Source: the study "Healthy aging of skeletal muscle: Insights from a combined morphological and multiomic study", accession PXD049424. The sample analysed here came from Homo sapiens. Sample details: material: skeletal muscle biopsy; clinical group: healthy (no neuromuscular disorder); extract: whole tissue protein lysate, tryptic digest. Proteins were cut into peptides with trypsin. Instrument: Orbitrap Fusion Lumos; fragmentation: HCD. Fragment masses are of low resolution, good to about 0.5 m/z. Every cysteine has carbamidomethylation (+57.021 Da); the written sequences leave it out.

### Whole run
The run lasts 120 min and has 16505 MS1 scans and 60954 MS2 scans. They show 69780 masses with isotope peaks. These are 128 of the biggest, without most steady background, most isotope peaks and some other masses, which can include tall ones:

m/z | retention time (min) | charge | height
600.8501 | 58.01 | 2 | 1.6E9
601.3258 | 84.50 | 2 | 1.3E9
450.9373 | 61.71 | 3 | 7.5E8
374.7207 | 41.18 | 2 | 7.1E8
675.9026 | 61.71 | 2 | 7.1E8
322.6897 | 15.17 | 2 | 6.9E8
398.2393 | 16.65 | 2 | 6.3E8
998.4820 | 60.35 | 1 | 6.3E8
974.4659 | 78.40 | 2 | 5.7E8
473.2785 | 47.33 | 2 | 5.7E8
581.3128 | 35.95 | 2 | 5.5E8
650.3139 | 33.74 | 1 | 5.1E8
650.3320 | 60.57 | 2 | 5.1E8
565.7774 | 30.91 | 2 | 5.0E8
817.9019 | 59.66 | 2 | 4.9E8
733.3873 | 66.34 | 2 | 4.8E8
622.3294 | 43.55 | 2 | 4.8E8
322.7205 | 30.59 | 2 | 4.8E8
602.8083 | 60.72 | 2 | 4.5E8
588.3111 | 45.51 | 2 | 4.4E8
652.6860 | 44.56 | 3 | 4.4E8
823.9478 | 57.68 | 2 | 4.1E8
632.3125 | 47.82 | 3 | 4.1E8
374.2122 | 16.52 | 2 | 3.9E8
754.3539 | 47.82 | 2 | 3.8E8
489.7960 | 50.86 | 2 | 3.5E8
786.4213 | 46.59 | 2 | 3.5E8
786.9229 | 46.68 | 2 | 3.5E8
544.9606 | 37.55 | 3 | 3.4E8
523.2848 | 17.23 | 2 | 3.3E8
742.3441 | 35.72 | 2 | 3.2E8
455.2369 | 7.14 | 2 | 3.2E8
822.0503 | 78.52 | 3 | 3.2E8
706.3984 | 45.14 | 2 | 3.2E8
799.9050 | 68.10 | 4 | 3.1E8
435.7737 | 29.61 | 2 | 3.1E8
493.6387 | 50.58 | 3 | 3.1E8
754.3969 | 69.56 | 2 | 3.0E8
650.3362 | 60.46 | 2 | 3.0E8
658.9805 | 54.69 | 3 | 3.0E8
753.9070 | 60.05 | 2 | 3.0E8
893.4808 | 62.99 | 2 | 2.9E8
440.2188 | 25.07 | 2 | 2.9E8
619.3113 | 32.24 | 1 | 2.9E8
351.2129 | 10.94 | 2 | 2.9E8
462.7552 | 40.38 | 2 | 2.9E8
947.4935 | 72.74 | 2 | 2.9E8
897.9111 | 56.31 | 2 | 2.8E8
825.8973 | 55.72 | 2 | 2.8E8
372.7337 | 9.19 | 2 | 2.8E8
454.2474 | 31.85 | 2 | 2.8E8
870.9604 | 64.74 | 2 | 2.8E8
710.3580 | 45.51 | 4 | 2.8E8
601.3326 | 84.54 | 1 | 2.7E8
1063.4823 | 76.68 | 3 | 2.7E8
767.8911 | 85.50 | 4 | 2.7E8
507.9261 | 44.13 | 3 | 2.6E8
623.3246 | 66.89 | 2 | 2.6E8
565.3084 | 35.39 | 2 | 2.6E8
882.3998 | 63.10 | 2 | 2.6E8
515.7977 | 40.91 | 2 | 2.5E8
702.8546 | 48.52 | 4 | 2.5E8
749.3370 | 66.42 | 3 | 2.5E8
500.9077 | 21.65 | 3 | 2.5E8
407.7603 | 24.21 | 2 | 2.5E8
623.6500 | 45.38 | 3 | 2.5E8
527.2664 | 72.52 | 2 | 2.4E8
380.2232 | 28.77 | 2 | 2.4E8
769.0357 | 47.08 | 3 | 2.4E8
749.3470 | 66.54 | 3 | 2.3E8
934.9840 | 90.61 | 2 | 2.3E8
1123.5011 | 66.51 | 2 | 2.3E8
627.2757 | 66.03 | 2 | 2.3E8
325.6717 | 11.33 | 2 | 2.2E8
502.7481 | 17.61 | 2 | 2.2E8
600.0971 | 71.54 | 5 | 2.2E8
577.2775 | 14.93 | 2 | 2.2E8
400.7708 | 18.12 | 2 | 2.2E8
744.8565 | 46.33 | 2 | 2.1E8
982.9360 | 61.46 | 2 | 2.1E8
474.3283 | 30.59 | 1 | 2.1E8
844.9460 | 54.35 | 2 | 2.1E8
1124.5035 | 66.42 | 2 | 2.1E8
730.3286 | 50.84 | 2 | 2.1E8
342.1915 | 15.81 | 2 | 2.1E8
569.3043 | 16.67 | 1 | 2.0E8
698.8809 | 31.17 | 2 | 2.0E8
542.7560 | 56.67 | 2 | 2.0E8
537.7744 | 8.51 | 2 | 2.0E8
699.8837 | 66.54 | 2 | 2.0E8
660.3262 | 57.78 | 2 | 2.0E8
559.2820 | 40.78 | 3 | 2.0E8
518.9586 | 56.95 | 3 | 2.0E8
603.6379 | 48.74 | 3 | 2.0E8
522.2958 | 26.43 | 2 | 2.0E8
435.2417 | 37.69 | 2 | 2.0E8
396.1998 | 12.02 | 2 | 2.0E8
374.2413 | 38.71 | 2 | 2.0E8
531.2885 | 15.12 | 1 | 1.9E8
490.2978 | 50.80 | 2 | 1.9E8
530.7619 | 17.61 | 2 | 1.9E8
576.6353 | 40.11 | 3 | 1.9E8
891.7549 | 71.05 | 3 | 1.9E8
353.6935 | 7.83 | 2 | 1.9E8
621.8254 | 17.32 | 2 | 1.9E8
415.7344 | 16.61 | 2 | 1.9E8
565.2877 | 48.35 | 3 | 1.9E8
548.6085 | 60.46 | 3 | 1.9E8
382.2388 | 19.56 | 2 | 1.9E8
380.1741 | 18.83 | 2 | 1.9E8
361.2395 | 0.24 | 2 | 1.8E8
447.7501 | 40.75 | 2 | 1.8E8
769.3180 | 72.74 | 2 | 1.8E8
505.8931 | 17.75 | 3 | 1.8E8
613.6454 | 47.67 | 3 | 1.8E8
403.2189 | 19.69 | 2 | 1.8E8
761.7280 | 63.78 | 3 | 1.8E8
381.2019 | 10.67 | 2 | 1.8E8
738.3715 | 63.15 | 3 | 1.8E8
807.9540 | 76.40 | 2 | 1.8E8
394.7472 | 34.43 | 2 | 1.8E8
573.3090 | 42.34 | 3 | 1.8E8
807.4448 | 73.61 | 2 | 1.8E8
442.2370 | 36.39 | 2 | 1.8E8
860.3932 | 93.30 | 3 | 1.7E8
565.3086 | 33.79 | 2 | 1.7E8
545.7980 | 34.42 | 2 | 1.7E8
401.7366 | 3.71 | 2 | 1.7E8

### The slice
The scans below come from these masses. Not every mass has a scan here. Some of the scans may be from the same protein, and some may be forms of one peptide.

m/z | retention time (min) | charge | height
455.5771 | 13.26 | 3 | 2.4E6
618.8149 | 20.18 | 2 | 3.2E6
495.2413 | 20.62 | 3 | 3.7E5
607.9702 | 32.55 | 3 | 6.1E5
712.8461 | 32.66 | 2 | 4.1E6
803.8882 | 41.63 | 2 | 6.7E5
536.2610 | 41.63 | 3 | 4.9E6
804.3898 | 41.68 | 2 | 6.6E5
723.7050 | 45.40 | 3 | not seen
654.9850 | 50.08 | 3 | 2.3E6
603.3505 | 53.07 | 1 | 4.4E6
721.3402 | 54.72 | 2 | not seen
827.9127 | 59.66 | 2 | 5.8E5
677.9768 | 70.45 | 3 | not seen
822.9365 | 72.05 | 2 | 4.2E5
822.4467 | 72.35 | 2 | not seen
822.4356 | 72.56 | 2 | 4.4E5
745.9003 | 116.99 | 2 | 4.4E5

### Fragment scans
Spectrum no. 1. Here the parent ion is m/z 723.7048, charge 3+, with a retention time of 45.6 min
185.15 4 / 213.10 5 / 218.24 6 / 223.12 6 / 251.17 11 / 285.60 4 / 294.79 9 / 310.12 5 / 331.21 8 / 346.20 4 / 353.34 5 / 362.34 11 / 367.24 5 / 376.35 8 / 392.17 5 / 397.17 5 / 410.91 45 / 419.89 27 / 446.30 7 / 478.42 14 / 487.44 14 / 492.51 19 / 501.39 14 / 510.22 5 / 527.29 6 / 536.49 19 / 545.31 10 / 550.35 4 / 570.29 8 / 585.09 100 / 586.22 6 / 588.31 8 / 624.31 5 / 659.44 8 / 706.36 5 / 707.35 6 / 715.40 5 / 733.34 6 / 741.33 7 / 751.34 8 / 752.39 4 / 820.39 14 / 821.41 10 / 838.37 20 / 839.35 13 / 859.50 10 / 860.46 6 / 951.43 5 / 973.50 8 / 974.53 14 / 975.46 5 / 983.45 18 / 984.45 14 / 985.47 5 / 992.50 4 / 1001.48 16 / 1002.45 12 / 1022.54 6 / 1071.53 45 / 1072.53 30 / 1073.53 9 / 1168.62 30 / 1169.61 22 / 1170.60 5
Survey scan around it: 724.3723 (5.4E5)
Proposed peptide: HILHSYSYPPDSINVDLAK (0.99)
Source protein: Nebulin (NEB, P20929)
Labelled peaks:
y2: 218.24
a2: 223.12
b2: 251.17
b5^2+: 294.79
y3: 331.21
b3-H2O: 346.20
b6^2+: 376.35
b7-H2O^2+: 410.91
b7^2+: 419.89
y4: 446.30
b4 or b8^2+: 501.39
y10^2+: 536.49
y5: 545.31
b5-H2O: 570.29
y11^2+: 585.09
b5: 588.31
y6: 659.44
b6-H2O: 733.34
b6: 751.34
b6 M+1: 752.39
b7-H2O: 820.39
b7: 838.37
b7 M+1: 839.35
y8: 859.50
y8 M+1: 860.46
a8: 973.50
y9: 974.53
y9 M+1: 975.46
b8-H2O: 983.45
b8-H2O M+1: 984.45
b8: 1001.48
b8 M+1: 1002.45
y10: 1071.53
y10 M+1: 1072.53
y11: 1168.62
y11 M+1: 1169.61

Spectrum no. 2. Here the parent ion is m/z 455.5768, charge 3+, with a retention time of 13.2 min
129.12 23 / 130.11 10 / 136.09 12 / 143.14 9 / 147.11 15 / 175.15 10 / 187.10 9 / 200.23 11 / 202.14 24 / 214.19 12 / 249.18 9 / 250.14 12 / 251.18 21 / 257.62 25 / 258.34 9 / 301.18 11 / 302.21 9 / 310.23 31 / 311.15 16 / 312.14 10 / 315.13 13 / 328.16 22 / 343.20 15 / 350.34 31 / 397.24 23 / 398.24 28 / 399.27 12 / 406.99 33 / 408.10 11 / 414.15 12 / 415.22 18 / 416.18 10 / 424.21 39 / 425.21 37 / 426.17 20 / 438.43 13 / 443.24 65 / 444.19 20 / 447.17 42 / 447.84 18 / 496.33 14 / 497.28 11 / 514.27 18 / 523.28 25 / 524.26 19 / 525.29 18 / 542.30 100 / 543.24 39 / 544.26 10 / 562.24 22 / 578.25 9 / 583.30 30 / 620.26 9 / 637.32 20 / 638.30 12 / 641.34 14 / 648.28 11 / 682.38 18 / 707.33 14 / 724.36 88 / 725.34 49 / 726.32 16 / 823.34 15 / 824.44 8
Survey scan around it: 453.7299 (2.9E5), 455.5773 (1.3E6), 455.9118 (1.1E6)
Proposed peptide: KAQDVVSNVNYK (0.99)
Source protein: Nebulin (NEB, P20929)
Labelled peaks:
y1-H2O: 129.12
imm. Y: 136.09
y1: 147.11
b2: 200.23
y2: 310.23
b3: 328.16
a4: 415.22
y3: 424.21
b4: 443.24
b4 M+1: 444.19
a5: 514.27
y4: 523.28
b5: 542.30
b5 M+1: 543.24
y10^2+: 583.30
y5-NH3: 620.26
y5: 637.32
b6: 641.34
y6: 724.36
y6 M+1: 725.34
y7: 823.34

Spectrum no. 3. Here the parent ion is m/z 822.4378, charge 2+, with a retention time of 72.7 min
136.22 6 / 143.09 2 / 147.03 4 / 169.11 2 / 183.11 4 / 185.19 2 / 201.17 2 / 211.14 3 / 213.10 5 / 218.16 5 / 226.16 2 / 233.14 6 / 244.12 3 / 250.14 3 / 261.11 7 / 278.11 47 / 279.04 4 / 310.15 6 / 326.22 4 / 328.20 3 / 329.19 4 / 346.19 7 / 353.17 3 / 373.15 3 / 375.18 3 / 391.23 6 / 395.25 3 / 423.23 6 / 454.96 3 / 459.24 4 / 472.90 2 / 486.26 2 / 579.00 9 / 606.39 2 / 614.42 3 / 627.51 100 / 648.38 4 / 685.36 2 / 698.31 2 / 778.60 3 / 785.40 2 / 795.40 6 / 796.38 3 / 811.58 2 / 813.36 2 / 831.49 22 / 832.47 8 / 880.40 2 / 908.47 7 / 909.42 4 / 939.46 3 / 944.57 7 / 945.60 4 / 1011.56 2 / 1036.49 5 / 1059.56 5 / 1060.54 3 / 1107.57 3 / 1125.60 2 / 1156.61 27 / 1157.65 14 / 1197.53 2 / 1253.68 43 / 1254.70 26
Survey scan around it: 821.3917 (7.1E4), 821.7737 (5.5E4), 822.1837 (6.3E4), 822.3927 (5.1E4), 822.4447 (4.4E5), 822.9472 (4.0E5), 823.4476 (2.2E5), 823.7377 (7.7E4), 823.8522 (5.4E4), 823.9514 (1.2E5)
Proposed peptide: YNLPPDLPQFIQAK (0.90)
Source protein: Nebulin (NEB, P20929)
Labelled peaks:
y1: 147.03
y2-NH3: 201.17
y2: 218.16
a2: 250.14
b2-NH3: 261.11
b2: 278.11
y3-H2O: 328.20
y3-NH3: 329.19
y3: 346.19
b3-H2O: 373.15
b3: 391.23
y4: 459.24
y8^2+: 472.90
y10^2+: 579.00
y5: 606.39
y11^2+: 627.51
a7: 785.40
b7-H2O: 795.40
y7: 831.49
y7 M+1: 832.47
y8: 944.57
y8 M+1: 945.60
y9: 1059.56
y9 M+1: 1060.54
y10: 1156.61
y10 M+1: 1157.65
y11: 1253.68
y11 M+1: 1254.70

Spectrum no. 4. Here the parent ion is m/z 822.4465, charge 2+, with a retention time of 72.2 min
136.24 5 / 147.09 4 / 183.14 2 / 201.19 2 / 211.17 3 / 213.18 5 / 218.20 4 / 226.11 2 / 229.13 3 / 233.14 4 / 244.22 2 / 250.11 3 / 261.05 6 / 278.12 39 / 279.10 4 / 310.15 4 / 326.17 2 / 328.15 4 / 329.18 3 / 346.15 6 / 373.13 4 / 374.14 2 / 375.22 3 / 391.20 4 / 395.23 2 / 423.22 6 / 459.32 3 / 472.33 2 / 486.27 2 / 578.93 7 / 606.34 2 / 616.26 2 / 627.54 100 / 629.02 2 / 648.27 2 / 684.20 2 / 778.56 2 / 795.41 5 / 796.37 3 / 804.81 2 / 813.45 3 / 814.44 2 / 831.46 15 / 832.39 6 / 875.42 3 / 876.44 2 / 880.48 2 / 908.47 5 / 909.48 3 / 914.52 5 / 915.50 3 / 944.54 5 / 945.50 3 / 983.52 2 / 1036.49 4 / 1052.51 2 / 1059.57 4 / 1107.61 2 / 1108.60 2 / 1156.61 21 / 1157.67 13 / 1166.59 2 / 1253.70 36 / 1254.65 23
Same precursor as scan 3. Recurring here: that scan's y5, y7, y8, y9, y10, y10^2+, y11 and y11^2+.
Proposed peptide: YNLPPDLPQFIQAK (0.99)
Source protein: Nebulin (NEB, P20929)
Labelled peaks:
y1: 147.09
y2-NH3: 201.19
y2: 218.20
a2: 250.11
b2-NH3: 261.05
b2: 278.12
y3-H2O: 328.15
y3: 346.15
b3-H2O: 373.13
b3: 391.20
y4: 459.32
y10^2+: 578.93
y5: 606.34
y11^2+: 627.54
b7-H2O: 795.41
y7: 831.46
y7 M+1: 832.39
y8: 944.54
y8 M+1: 945.50
y9: 1059.57
y10: 1156.61
y10 M+1: 1157.67
y11: 1253.70
y11 M+1: 1254.65

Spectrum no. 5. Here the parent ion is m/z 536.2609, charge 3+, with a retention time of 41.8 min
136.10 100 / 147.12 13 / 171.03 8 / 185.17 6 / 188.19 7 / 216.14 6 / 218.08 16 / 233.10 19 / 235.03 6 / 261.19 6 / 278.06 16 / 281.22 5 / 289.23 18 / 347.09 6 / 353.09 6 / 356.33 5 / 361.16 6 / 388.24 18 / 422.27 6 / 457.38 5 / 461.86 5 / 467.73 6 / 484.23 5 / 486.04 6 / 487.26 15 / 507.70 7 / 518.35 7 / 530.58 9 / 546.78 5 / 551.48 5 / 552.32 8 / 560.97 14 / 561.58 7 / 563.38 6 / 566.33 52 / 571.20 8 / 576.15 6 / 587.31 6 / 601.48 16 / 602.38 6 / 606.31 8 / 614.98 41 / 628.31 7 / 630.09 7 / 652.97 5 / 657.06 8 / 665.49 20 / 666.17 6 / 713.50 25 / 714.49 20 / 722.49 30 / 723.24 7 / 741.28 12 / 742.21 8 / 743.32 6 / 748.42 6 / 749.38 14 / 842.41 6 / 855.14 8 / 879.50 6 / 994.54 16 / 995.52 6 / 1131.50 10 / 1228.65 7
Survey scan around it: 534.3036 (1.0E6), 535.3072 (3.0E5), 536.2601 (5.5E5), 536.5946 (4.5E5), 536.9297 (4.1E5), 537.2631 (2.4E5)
Proposed peptide: YNTPHDMFNVVAAK (0.99)
Source protein: Nebulin (NEB, P20929)
Labelled peaks:
imm. Y: 136.10
y1: 147.12
y2: 218.08
b2: 278.06
y3: 289.23
b3-H2O: 361.16
y4: 388.24
y5: 487.26
precursor-H2O^3+: 530.58
b9^2+: 560.97
y10^2+: 566.33
y6 or b10-H2O^2+: 601.48
y11^2+: 614.98
y12^2+: 665.49
y13-H2O^2+: 713.50
y13^2+: 722.49
y7: 748.42
y8: 879.50
y9: 994.54
y9 M+1: 995.52
y10: 1131.50
y11: 1228.65

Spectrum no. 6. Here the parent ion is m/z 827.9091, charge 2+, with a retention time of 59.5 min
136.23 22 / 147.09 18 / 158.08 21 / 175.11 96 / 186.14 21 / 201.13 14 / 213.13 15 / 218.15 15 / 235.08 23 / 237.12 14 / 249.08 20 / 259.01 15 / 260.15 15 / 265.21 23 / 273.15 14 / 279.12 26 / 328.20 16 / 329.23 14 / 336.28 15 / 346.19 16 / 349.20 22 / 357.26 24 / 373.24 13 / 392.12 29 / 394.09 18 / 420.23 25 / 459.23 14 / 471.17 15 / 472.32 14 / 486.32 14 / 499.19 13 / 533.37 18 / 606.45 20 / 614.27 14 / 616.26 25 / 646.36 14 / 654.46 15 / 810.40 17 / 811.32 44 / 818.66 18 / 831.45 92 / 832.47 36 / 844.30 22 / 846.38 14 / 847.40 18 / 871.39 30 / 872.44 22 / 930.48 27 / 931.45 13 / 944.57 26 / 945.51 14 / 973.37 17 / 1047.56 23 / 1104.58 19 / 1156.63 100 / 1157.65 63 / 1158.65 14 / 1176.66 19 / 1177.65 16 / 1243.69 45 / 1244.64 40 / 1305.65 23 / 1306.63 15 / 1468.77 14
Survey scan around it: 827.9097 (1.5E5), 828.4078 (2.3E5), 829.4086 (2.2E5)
Proposed peptide: YTM[+15.9949]SPDLPQFLQAK (0.99)
Source protein: Nebulin (NEB, P20929)
Labelled peaks:
y1: 147.09
y2-NH3: 201.13
y2: 218.15
a2: 237.12
b2: 265.21
y3-H2O: 328.20
y3: 346.19
b3-H2O: 394.09
y4: 459.23
a4: 471.17
b4: 499.19
y5: 606.45
y7: 831.45
y7 M+1: 832.47
y8: 944.57
y8 M+1: 945.51
y10: 1156.63
y10 M+1: 1157.65
y11: 1243.69
y11 M+1: 1244.64

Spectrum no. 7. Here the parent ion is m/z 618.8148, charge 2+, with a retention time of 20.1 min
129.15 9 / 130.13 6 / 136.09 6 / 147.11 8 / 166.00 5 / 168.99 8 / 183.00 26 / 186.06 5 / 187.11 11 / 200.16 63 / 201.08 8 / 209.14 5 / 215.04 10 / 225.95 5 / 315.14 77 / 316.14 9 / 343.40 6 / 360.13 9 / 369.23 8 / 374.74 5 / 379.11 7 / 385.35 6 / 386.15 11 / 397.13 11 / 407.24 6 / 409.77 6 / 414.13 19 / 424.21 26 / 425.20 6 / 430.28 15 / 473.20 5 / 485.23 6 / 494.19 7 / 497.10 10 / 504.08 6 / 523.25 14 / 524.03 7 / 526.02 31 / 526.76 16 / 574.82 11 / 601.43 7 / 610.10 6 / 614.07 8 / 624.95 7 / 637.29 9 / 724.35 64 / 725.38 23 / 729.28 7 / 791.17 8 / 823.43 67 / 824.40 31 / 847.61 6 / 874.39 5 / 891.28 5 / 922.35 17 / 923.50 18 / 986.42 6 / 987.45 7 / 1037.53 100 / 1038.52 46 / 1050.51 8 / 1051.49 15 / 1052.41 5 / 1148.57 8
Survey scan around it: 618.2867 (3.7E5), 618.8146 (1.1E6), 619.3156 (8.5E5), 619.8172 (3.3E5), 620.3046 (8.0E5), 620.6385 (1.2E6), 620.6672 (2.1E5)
Relative to scan 2, this peptide measures about 128.09 Da lighter. Recurring here: scan 2's y1, y3, y4, y5, y6 and y7. Moved by the same mass: scan 2's b3 to 200.16 (b2 here), b4 to 315.14 (b3 here), b5 to 414.13 (b4 here).
Proposed peptide: AQDVVSNVNYK (0.99)
Source protein: Nebulin (NEB, P20929)
Labelled peaks:
y1-H2O: 129.15
imm. Y: 136.09
y1: 147.11
b2-NH3: 183.00
b2: 200.16
b3: 315.14
a4: 386.15
b4-NH3: 397.13
y3-NH3: 407.24
b4: 414.13
y3: 424.21
y3 M+1: 425.20
a5: 485.23
y4: 523.25
y5: 637.29
y6: 724.35
y6 M+1: 725.38
y7: 823.43
y7 M+1: 824.40
y8: 922.35
y9: 1037.53
y9 M+1: 1038.52
y10-NH3: 1148.57

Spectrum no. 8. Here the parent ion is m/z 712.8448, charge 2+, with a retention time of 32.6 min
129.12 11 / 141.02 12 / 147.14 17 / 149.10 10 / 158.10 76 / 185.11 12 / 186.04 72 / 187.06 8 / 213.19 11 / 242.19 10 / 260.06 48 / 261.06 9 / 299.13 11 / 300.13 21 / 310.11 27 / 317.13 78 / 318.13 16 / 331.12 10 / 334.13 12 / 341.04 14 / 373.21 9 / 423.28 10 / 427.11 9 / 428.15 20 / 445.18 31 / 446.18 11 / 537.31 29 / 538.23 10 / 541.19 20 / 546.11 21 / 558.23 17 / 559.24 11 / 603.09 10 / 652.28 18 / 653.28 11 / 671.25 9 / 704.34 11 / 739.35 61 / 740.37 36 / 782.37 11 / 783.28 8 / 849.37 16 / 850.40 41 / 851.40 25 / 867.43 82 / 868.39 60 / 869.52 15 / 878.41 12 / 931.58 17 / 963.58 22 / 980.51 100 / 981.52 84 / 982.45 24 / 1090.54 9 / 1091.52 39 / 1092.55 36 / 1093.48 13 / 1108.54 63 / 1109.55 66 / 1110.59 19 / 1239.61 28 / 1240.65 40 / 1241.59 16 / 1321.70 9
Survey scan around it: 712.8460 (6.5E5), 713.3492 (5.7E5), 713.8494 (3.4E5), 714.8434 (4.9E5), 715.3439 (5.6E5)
Proposed peptide: NAMQIQSDNLYK (0.99)
Source protein: Nebulin (NEB, P20929)
Labelled peaks:
y1-H2O: 129.12
y1: 147.14
a2: 158.10
b2: 186.04
b3-H2O: 299.13
b3-NH3: 300.13
y2: 310.11
b3: 317.13
y3: 423.28
b4-H2O: 427.11
b4-NH3: 428.15
b4: 445.18
b4 M+1: 446.18
y4: 537.31
y4 M+1: 538.23
b5-NH3: 541.19
b5: 558.23
y5: 652.28
y6: 739.35
y6 M+1: 740.37
y7-H2O: 849.37
y7-NH3: 850.40
y7-NH3 M+1: 851.40
y7: 867.43
y8: 980.51
y9-H2O: 1090.54
y9-NH3: 1091.52
y9: 1108.54
y10: 1239.61

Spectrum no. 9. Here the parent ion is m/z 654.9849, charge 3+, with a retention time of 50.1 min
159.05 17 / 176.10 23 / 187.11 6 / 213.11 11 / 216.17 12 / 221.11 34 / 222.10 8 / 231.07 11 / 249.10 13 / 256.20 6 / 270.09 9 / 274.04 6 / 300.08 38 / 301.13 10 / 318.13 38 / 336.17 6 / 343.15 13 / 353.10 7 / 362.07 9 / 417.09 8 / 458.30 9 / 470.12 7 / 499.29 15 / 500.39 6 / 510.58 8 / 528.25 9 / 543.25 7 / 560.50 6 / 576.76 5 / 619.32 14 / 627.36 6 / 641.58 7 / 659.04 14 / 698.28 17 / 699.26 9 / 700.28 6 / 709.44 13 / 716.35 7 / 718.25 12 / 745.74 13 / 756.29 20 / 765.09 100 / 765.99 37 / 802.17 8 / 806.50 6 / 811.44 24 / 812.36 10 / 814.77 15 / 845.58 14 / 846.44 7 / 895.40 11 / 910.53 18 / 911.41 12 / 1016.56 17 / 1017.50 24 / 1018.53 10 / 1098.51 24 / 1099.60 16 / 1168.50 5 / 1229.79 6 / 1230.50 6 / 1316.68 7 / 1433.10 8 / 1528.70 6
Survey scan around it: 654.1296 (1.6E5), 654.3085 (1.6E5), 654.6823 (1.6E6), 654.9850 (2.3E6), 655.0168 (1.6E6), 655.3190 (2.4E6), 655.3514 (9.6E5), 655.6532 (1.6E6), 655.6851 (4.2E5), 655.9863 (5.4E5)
Proposed peptide: FTSVPDSMGMVLAQHNTK (0.99)
Source protein: Nebulin (NEB, P20929)
Labelled peaks:
a2: 221.11
b2-H2O or y2-NH3: 231.07
b2: 249.10
b3-H2O: 318.13
b3: 336.17
y3: 362.07
y4: 499.29
y4 M+1: 500.39
y14^3+: 510.58
y15^3+: 543.25
b11^2+: 576.76
a6: 619.32
y5: 627.36
y12^2+: 659.04
y6: 698.28
y6 M+1: 699.26
y14^2+: 765.09
y7: 811.44
y7 M+1: 812.36
y15^2+: 814.77
y8: 910.53
y8 M+1: 911.41
y10: 1098.51
y10 M+1: 1099.60
y11: 1229.79
y12: 1316.68
y14: 1528.70

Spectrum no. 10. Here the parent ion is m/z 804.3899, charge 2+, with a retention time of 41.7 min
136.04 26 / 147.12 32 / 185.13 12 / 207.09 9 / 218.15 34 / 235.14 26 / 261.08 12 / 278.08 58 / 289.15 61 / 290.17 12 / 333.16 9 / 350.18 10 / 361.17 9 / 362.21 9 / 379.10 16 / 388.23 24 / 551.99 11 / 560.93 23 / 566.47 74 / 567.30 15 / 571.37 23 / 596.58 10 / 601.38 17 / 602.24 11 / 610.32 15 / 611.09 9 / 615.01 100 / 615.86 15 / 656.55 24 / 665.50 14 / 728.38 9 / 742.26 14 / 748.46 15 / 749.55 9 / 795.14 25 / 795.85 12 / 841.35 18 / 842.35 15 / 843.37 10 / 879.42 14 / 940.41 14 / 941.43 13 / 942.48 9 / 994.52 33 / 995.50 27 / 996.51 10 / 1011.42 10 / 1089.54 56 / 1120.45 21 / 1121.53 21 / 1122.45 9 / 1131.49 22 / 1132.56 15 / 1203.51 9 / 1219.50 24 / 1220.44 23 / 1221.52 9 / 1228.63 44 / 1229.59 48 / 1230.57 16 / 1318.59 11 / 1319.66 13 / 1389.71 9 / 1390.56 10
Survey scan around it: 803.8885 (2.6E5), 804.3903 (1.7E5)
Proposed peptide: YNTPHDMFNVVAAK isolated at M+1 (0.99)
Source protein: Nebulin (NEB, P20929)
Labelled peaks:
y1: 147.12
y2: 218.15
b2-NH3: 261.08
b2: 278.08
y3: 289.15
b3-H2O: 361.17
b3: 379.10
y4: 388.23
y10^2+: 566.47
y6: 601.38
b10^2+: 610.32
y11^2+: 615.01
y12^2+: 665.50
b6: 728.38
y7: 748.46
y7 M+1: 749.55
precursor-H2O^2+: 795.14
b7-H2O: 841.35
y8: 879.42
y9: 994.52
y9 M+1: 995.50
b9: 1120.45
y10: 1131.49
y10 M+1: 1132.56
b10: 1219.50
b10 M+1: 1220.44
y11: 1228.63
b11: 1318.59
b12: 1389.71

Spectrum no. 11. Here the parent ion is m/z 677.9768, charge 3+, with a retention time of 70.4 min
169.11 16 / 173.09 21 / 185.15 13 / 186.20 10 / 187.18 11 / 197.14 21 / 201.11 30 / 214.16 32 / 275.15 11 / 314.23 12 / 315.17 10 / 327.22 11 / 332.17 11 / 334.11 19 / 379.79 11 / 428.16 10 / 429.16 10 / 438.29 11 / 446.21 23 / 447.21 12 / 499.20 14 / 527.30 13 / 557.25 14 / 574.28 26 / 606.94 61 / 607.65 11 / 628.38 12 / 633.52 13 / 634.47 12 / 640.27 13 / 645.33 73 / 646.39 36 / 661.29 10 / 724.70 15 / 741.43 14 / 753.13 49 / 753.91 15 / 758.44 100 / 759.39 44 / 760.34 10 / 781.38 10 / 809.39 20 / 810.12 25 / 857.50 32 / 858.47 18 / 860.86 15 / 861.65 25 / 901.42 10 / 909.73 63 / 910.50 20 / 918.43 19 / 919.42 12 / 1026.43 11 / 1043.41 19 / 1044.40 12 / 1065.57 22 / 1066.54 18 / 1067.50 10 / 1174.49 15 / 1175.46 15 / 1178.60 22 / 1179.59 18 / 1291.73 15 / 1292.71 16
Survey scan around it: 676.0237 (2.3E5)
Proposed peptide: YSTLMDSMN[+0.9840]MVLAQNNAK (0.75)
Source protein: Nebulin (NEB, P20929), if the peptide is right
Labelled peaks:
y2-NH3: 201.11
y3-H2O: 314.23
y3: 332.17
b3-H2O: 334.11
y7^2+: 379.79
y4-NH3 or y8^2+: 429.16
y4: 446.21
y5-NH3: 557.25
y5: 574.28
y6: 645.33
y6 M+1: 646.39
y12^2+: 661.29
y7-NH3: 741.43
y7: 758.44
y7 M+1: 759.39
y8: 857.50
y8 M+1: 858.47
a8: 901.42
b9-H2O: 1026.43

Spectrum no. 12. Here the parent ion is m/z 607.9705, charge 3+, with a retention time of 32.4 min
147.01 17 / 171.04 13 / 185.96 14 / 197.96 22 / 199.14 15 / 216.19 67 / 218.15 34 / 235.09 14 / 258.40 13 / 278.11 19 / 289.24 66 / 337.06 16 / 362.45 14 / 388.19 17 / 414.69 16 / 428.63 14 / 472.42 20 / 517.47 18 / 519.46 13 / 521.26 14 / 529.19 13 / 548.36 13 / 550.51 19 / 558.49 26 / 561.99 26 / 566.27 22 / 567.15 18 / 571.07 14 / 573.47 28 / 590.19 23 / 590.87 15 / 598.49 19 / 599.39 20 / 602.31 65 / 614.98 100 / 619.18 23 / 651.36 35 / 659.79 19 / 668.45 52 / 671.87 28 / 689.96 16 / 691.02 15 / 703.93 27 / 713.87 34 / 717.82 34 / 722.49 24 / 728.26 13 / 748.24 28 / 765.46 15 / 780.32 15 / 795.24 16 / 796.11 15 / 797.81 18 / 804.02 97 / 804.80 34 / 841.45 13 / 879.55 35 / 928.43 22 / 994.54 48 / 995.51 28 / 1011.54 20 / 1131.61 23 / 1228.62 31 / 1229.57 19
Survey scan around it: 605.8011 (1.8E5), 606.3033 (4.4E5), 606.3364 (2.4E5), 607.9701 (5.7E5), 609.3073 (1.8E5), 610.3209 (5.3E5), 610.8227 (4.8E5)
Compared with scan 5, the neutral mass is about 215.13 Da heavier. The peaks in common include that scan's y3, y4, y8, y9, y10, y11, y11^2+ and y13^2+. Moved by the same mass, divided by the ion's charge: that scan's b9^2+ to 668.45 (b11^2+ here).
Proposed peptide: SKYNTPHDMFNVVAAK (0.99)
Source protein: Nebulin (NEB, P20929)
Labelled peaks:
y1: 147.01
b2: 216.19
y2: 218.15
y3: 289.24
y4: 388.19
b7^2+: 414.69
b8^2+: 472.42
y10^2+ or a5: 566.27
y11^2+: 614.98
b11^2+: 668.45
b12^2+: 717.82
y13^2+: 722.49
y14^2+: 804.02
y8: 879.55
y9: 994.54
y9 M+1: 995.51
y10: 1131.61
y11: 1228.62
y11 M+1: 1229.57

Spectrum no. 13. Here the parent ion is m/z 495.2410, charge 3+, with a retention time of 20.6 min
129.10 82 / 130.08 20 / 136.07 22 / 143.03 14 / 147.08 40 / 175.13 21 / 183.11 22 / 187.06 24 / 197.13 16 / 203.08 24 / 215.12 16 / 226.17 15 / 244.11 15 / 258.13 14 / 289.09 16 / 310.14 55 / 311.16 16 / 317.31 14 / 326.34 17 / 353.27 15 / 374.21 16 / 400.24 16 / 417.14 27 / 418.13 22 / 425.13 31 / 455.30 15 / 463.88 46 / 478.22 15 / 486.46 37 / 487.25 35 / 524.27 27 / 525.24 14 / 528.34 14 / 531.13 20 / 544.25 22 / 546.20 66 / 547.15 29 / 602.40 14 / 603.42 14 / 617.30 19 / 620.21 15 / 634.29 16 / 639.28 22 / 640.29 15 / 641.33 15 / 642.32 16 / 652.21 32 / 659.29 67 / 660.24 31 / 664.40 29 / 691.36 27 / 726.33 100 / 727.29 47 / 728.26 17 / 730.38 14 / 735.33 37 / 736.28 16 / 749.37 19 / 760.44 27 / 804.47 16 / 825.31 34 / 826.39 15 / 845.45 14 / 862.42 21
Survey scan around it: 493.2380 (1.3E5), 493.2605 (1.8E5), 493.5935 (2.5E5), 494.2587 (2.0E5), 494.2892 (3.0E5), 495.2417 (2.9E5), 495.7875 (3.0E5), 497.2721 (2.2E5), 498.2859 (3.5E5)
Proposed peptide: KCQELVSDVDYK (0.99)
Source protein: Nebulin (NEB, P20929)
Labelled peaks:
y1-H2O: 129.10
imm. Y: 136.07
y1: 147.08
b2: 289.09
y2: 310.14
b3: 417.14
y3: 425.13
y4: 524.27
b4: 546.20
b4 M+1: 547.15
y5: 639.28
b5: 659.29
b5 M+1: 660.24
y6: 726.33
y6 M+1: 727.29
y7: 825.31
y7 M+1: 826.39
b7: 845.45

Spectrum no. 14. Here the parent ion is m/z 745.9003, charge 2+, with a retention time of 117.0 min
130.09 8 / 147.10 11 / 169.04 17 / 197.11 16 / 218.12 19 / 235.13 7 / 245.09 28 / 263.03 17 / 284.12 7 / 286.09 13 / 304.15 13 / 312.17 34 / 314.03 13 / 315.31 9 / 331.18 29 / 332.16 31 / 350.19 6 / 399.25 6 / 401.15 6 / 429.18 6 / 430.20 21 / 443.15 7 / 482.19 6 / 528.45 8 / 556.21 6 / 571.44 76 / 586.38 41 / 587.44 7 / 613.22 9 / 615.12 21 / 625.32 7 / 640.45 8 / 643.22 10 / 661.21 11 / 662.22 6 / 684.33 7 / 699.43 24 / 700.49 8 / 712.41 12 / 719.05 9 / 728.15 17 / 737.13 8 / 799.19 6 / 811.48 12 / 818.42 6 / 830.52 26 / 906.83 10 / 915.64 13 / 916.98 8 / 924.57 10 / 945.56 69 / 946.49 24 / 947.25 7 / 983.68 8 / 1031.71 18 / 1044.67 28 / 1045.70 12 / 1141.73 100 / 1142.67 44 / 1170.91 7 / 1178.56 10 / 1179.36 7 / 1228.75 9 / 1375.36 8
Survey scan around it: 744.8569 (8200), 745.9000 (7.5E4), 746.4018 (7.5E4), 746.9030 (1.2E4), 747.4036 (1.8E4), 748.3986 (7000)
Proposed peptide: [+27.9949]-FSSPVDMLGVVLAK (0.85)
Source protein: Nebulin (NEB, P20929)
Labelled peaks:
y1-NH3: 130.09
y1: 147.10
y2: 218.12
a2: 235.13
b2-H2O: 245.09
b2: 263.03
y3: 331.18
b3-H2O: 332.16
b4-H2O: 429.18
y4: 430.20
y11^2+: 571.44
y6: 586.38
y6 M+1: 587.44
y12^2+: 615.12
b6-H2O: 643.22
b6: 661.21
b6 M+1: 662.22
y7: 699.43
y7 M+1: 700.49
y8: 830.52
y9: 945.56
y9 M+1: 946.49
y10: 1044.67
y10 M+1: 1045.70
y11: 1141.73
y11 M+1: 1142.67
y12: 1228.75

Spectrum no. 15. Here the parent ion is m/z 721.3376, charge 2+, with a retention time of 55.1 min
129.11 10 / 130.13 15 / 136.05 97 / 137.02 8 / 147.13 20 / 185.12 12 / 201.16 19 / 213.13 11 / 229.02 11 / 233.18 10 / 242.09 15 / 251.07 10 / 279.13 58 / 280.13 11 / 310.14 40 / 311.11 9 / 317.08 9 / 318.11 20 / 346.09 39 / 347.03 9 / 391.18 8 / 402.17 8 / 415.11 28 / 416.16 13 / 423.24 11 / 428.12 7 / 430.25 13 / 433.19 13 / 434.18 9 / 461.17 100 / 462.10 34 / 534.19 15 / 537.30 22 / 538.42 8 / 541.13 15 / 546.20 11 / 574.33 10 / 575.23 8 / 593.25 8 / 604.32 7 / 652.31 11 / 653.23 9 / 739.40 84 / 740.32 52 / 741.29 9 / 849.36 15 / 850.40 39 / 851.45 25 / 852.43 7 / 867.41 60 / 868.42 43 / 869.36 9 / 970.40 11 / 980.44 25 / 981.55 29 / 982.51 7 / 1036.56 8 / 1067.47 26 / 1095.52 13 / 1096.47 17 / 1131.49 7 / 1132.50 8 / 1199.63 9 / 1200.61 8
Against scan 8, this peptide measures about 16.99 Da heavier. The peaks in common include that scan's y1, y2, y3, y4, y5, y6, y7 and y8. Moved by the same mass: that scan's b5 to 575.23.
Proposed peptide: N[+0.9840]AM[+15.9949]QIQSDNLYK (0.85) or NAM[+15.9949]Q[+0.9840]IQSDNLYK (0.10)
Source protein: Nebulin (NEB, P20929)
Labelled peaks, taking the likeliest candidate:
y1-H2O: 129.11
y1-NH3: 130.13
imm. Y: 136.05
y1: 147.13
y2: 310.14
b3-NH3: 317.08
y3: 423.24
y4: 537.30
y4 M+1: 538.42
b5: 575.23
y5: 652.31
y6: 739.40
y6 M+1: 740.32
y7-H2O: 849.36
y7-NH3: 850.40
y7-NH3 M+1: 851.45
y7: 867.41
y7 M+1: 868.42
y8: 980.44
b10: 1132.50

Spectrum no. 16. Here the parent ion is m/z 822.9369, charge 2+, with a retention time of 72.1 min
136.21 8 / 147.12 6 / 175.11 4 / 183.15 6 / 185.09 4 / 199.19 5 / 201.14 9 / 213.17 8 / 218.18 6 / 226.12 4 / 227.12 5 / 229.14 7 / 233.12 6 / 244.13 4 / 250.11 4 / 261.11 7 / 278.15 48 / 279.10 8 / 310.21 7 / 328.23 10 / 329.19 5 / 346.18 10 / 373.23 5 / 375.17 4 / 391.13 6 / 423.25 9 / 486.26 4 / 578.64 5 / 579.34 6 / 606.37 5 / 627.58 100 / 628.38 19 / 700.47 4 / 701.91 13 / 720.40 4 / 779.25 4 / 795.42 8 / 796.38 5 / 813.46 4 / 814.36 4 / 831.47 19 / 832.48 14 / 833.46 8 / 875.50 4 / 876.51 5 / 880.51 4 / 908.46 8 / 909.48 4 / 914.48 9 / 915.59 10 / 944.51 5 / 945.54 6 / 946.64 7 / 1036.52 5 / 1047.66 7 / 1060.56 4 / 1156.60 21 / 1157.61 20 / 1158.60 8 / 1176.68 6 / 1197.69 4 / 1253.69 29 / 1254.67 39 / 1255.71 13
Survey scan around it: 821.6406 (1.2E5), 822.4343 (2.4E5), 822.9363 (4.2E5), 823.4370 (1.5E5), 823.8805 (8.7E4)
Relative to scan 4, this peptide measures about 0.98 Da heavier. Recurring here: that scan's b2, b3, y1, y2, y3, y5, y10^2+ and y11^2+.
Proposed peptide: YNLPPDLPQ[+0.9840]FIQAK (0.95)
Source protein: Nebulin (NEB, P20929)
Labelled peaks:
y1: 147.12
y2-NH3: 201.14
y2: 218.18
a2: 250.11
b2-NH3: 261.11
b2: 278.15
y3-H2O: 328.23
y3: 346.18
b3-H2O: 373.23
b3: 391.13
y10^2+: 579.34
y5: 606.37
y11^2+: 627.58
b6: 700.47
b7-H2O: 795.42
b7: 813.46
y7: 832.48
y7 M+1: 833.46
y8: 945.54
y9: 1060.56
y10: 1157.61
y10 M+1: 1158.60
y11: 1254.67
y11 M+1: 1255.71

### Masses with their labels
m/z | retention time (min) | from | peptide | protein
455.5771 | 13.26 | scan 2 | KAQDVVSNVNYK | NEB
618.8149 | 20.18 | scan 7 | AQDVVSNVNYK | NEB
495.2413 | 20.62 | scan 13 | KCQELVSDVDYK | NEB
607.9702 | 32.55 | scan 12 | SKYNTPHDMFNVVAAK | NEB
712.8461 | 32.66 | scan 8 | NAMQIQSDNLYK | NEB
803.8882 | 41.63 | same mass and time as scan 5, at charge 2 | YNTPHDMFNVVAAK | NEB
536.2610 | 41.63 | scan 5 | YNTPHDMFNVVAAK | NEB
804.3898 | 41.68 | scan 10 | YNTPHDMFNVVAAK isolated at M+1 | NEB
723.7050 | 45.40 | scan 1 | HILHSYSYPPDSINVDLAK | NEB
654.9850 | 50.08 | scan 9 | FTSVPDSMGMVLAQHNTK | NEB
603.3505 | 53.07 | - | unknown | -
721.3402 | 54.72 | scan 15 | N[+0.9840]AM[+15.9949]QIQSDNLYK (site uncertain) | NEB
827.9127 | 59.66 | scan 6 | YTM[+15.9949]SPDLPQFLQAK | NEB
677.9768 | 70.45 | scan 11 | YSTLMDSMN[+0.9840]MVLAQNNAK (uncertain) | NEB, if the peptide is right
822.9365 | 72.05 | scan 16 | YNLPPDLPQ[+0.9840]FIQAK | NEB
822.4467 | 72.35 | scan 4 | YNLPPDLPQFIQAK | NEB
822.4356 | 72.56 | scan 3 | YNLPPDLPQFIQAK | NEB
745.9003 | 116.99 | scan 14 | [+27.9949]-FSSPVDMLGVVLAK | NEB

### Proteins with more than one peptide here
- Scans 1, 2, 3, 4, 5, 6, 7, 8, 9, 10, 12, 13, 14, 15 and 16: 11 peptides of Nebulin (NEB, P20929). These scans cover residues 919-937, 1028-1041, 1135-1162, 1272-1285, 1481-1498, 1670-1681 and 2357-2382 of its 8525 residues. Scan 11 may belong here too.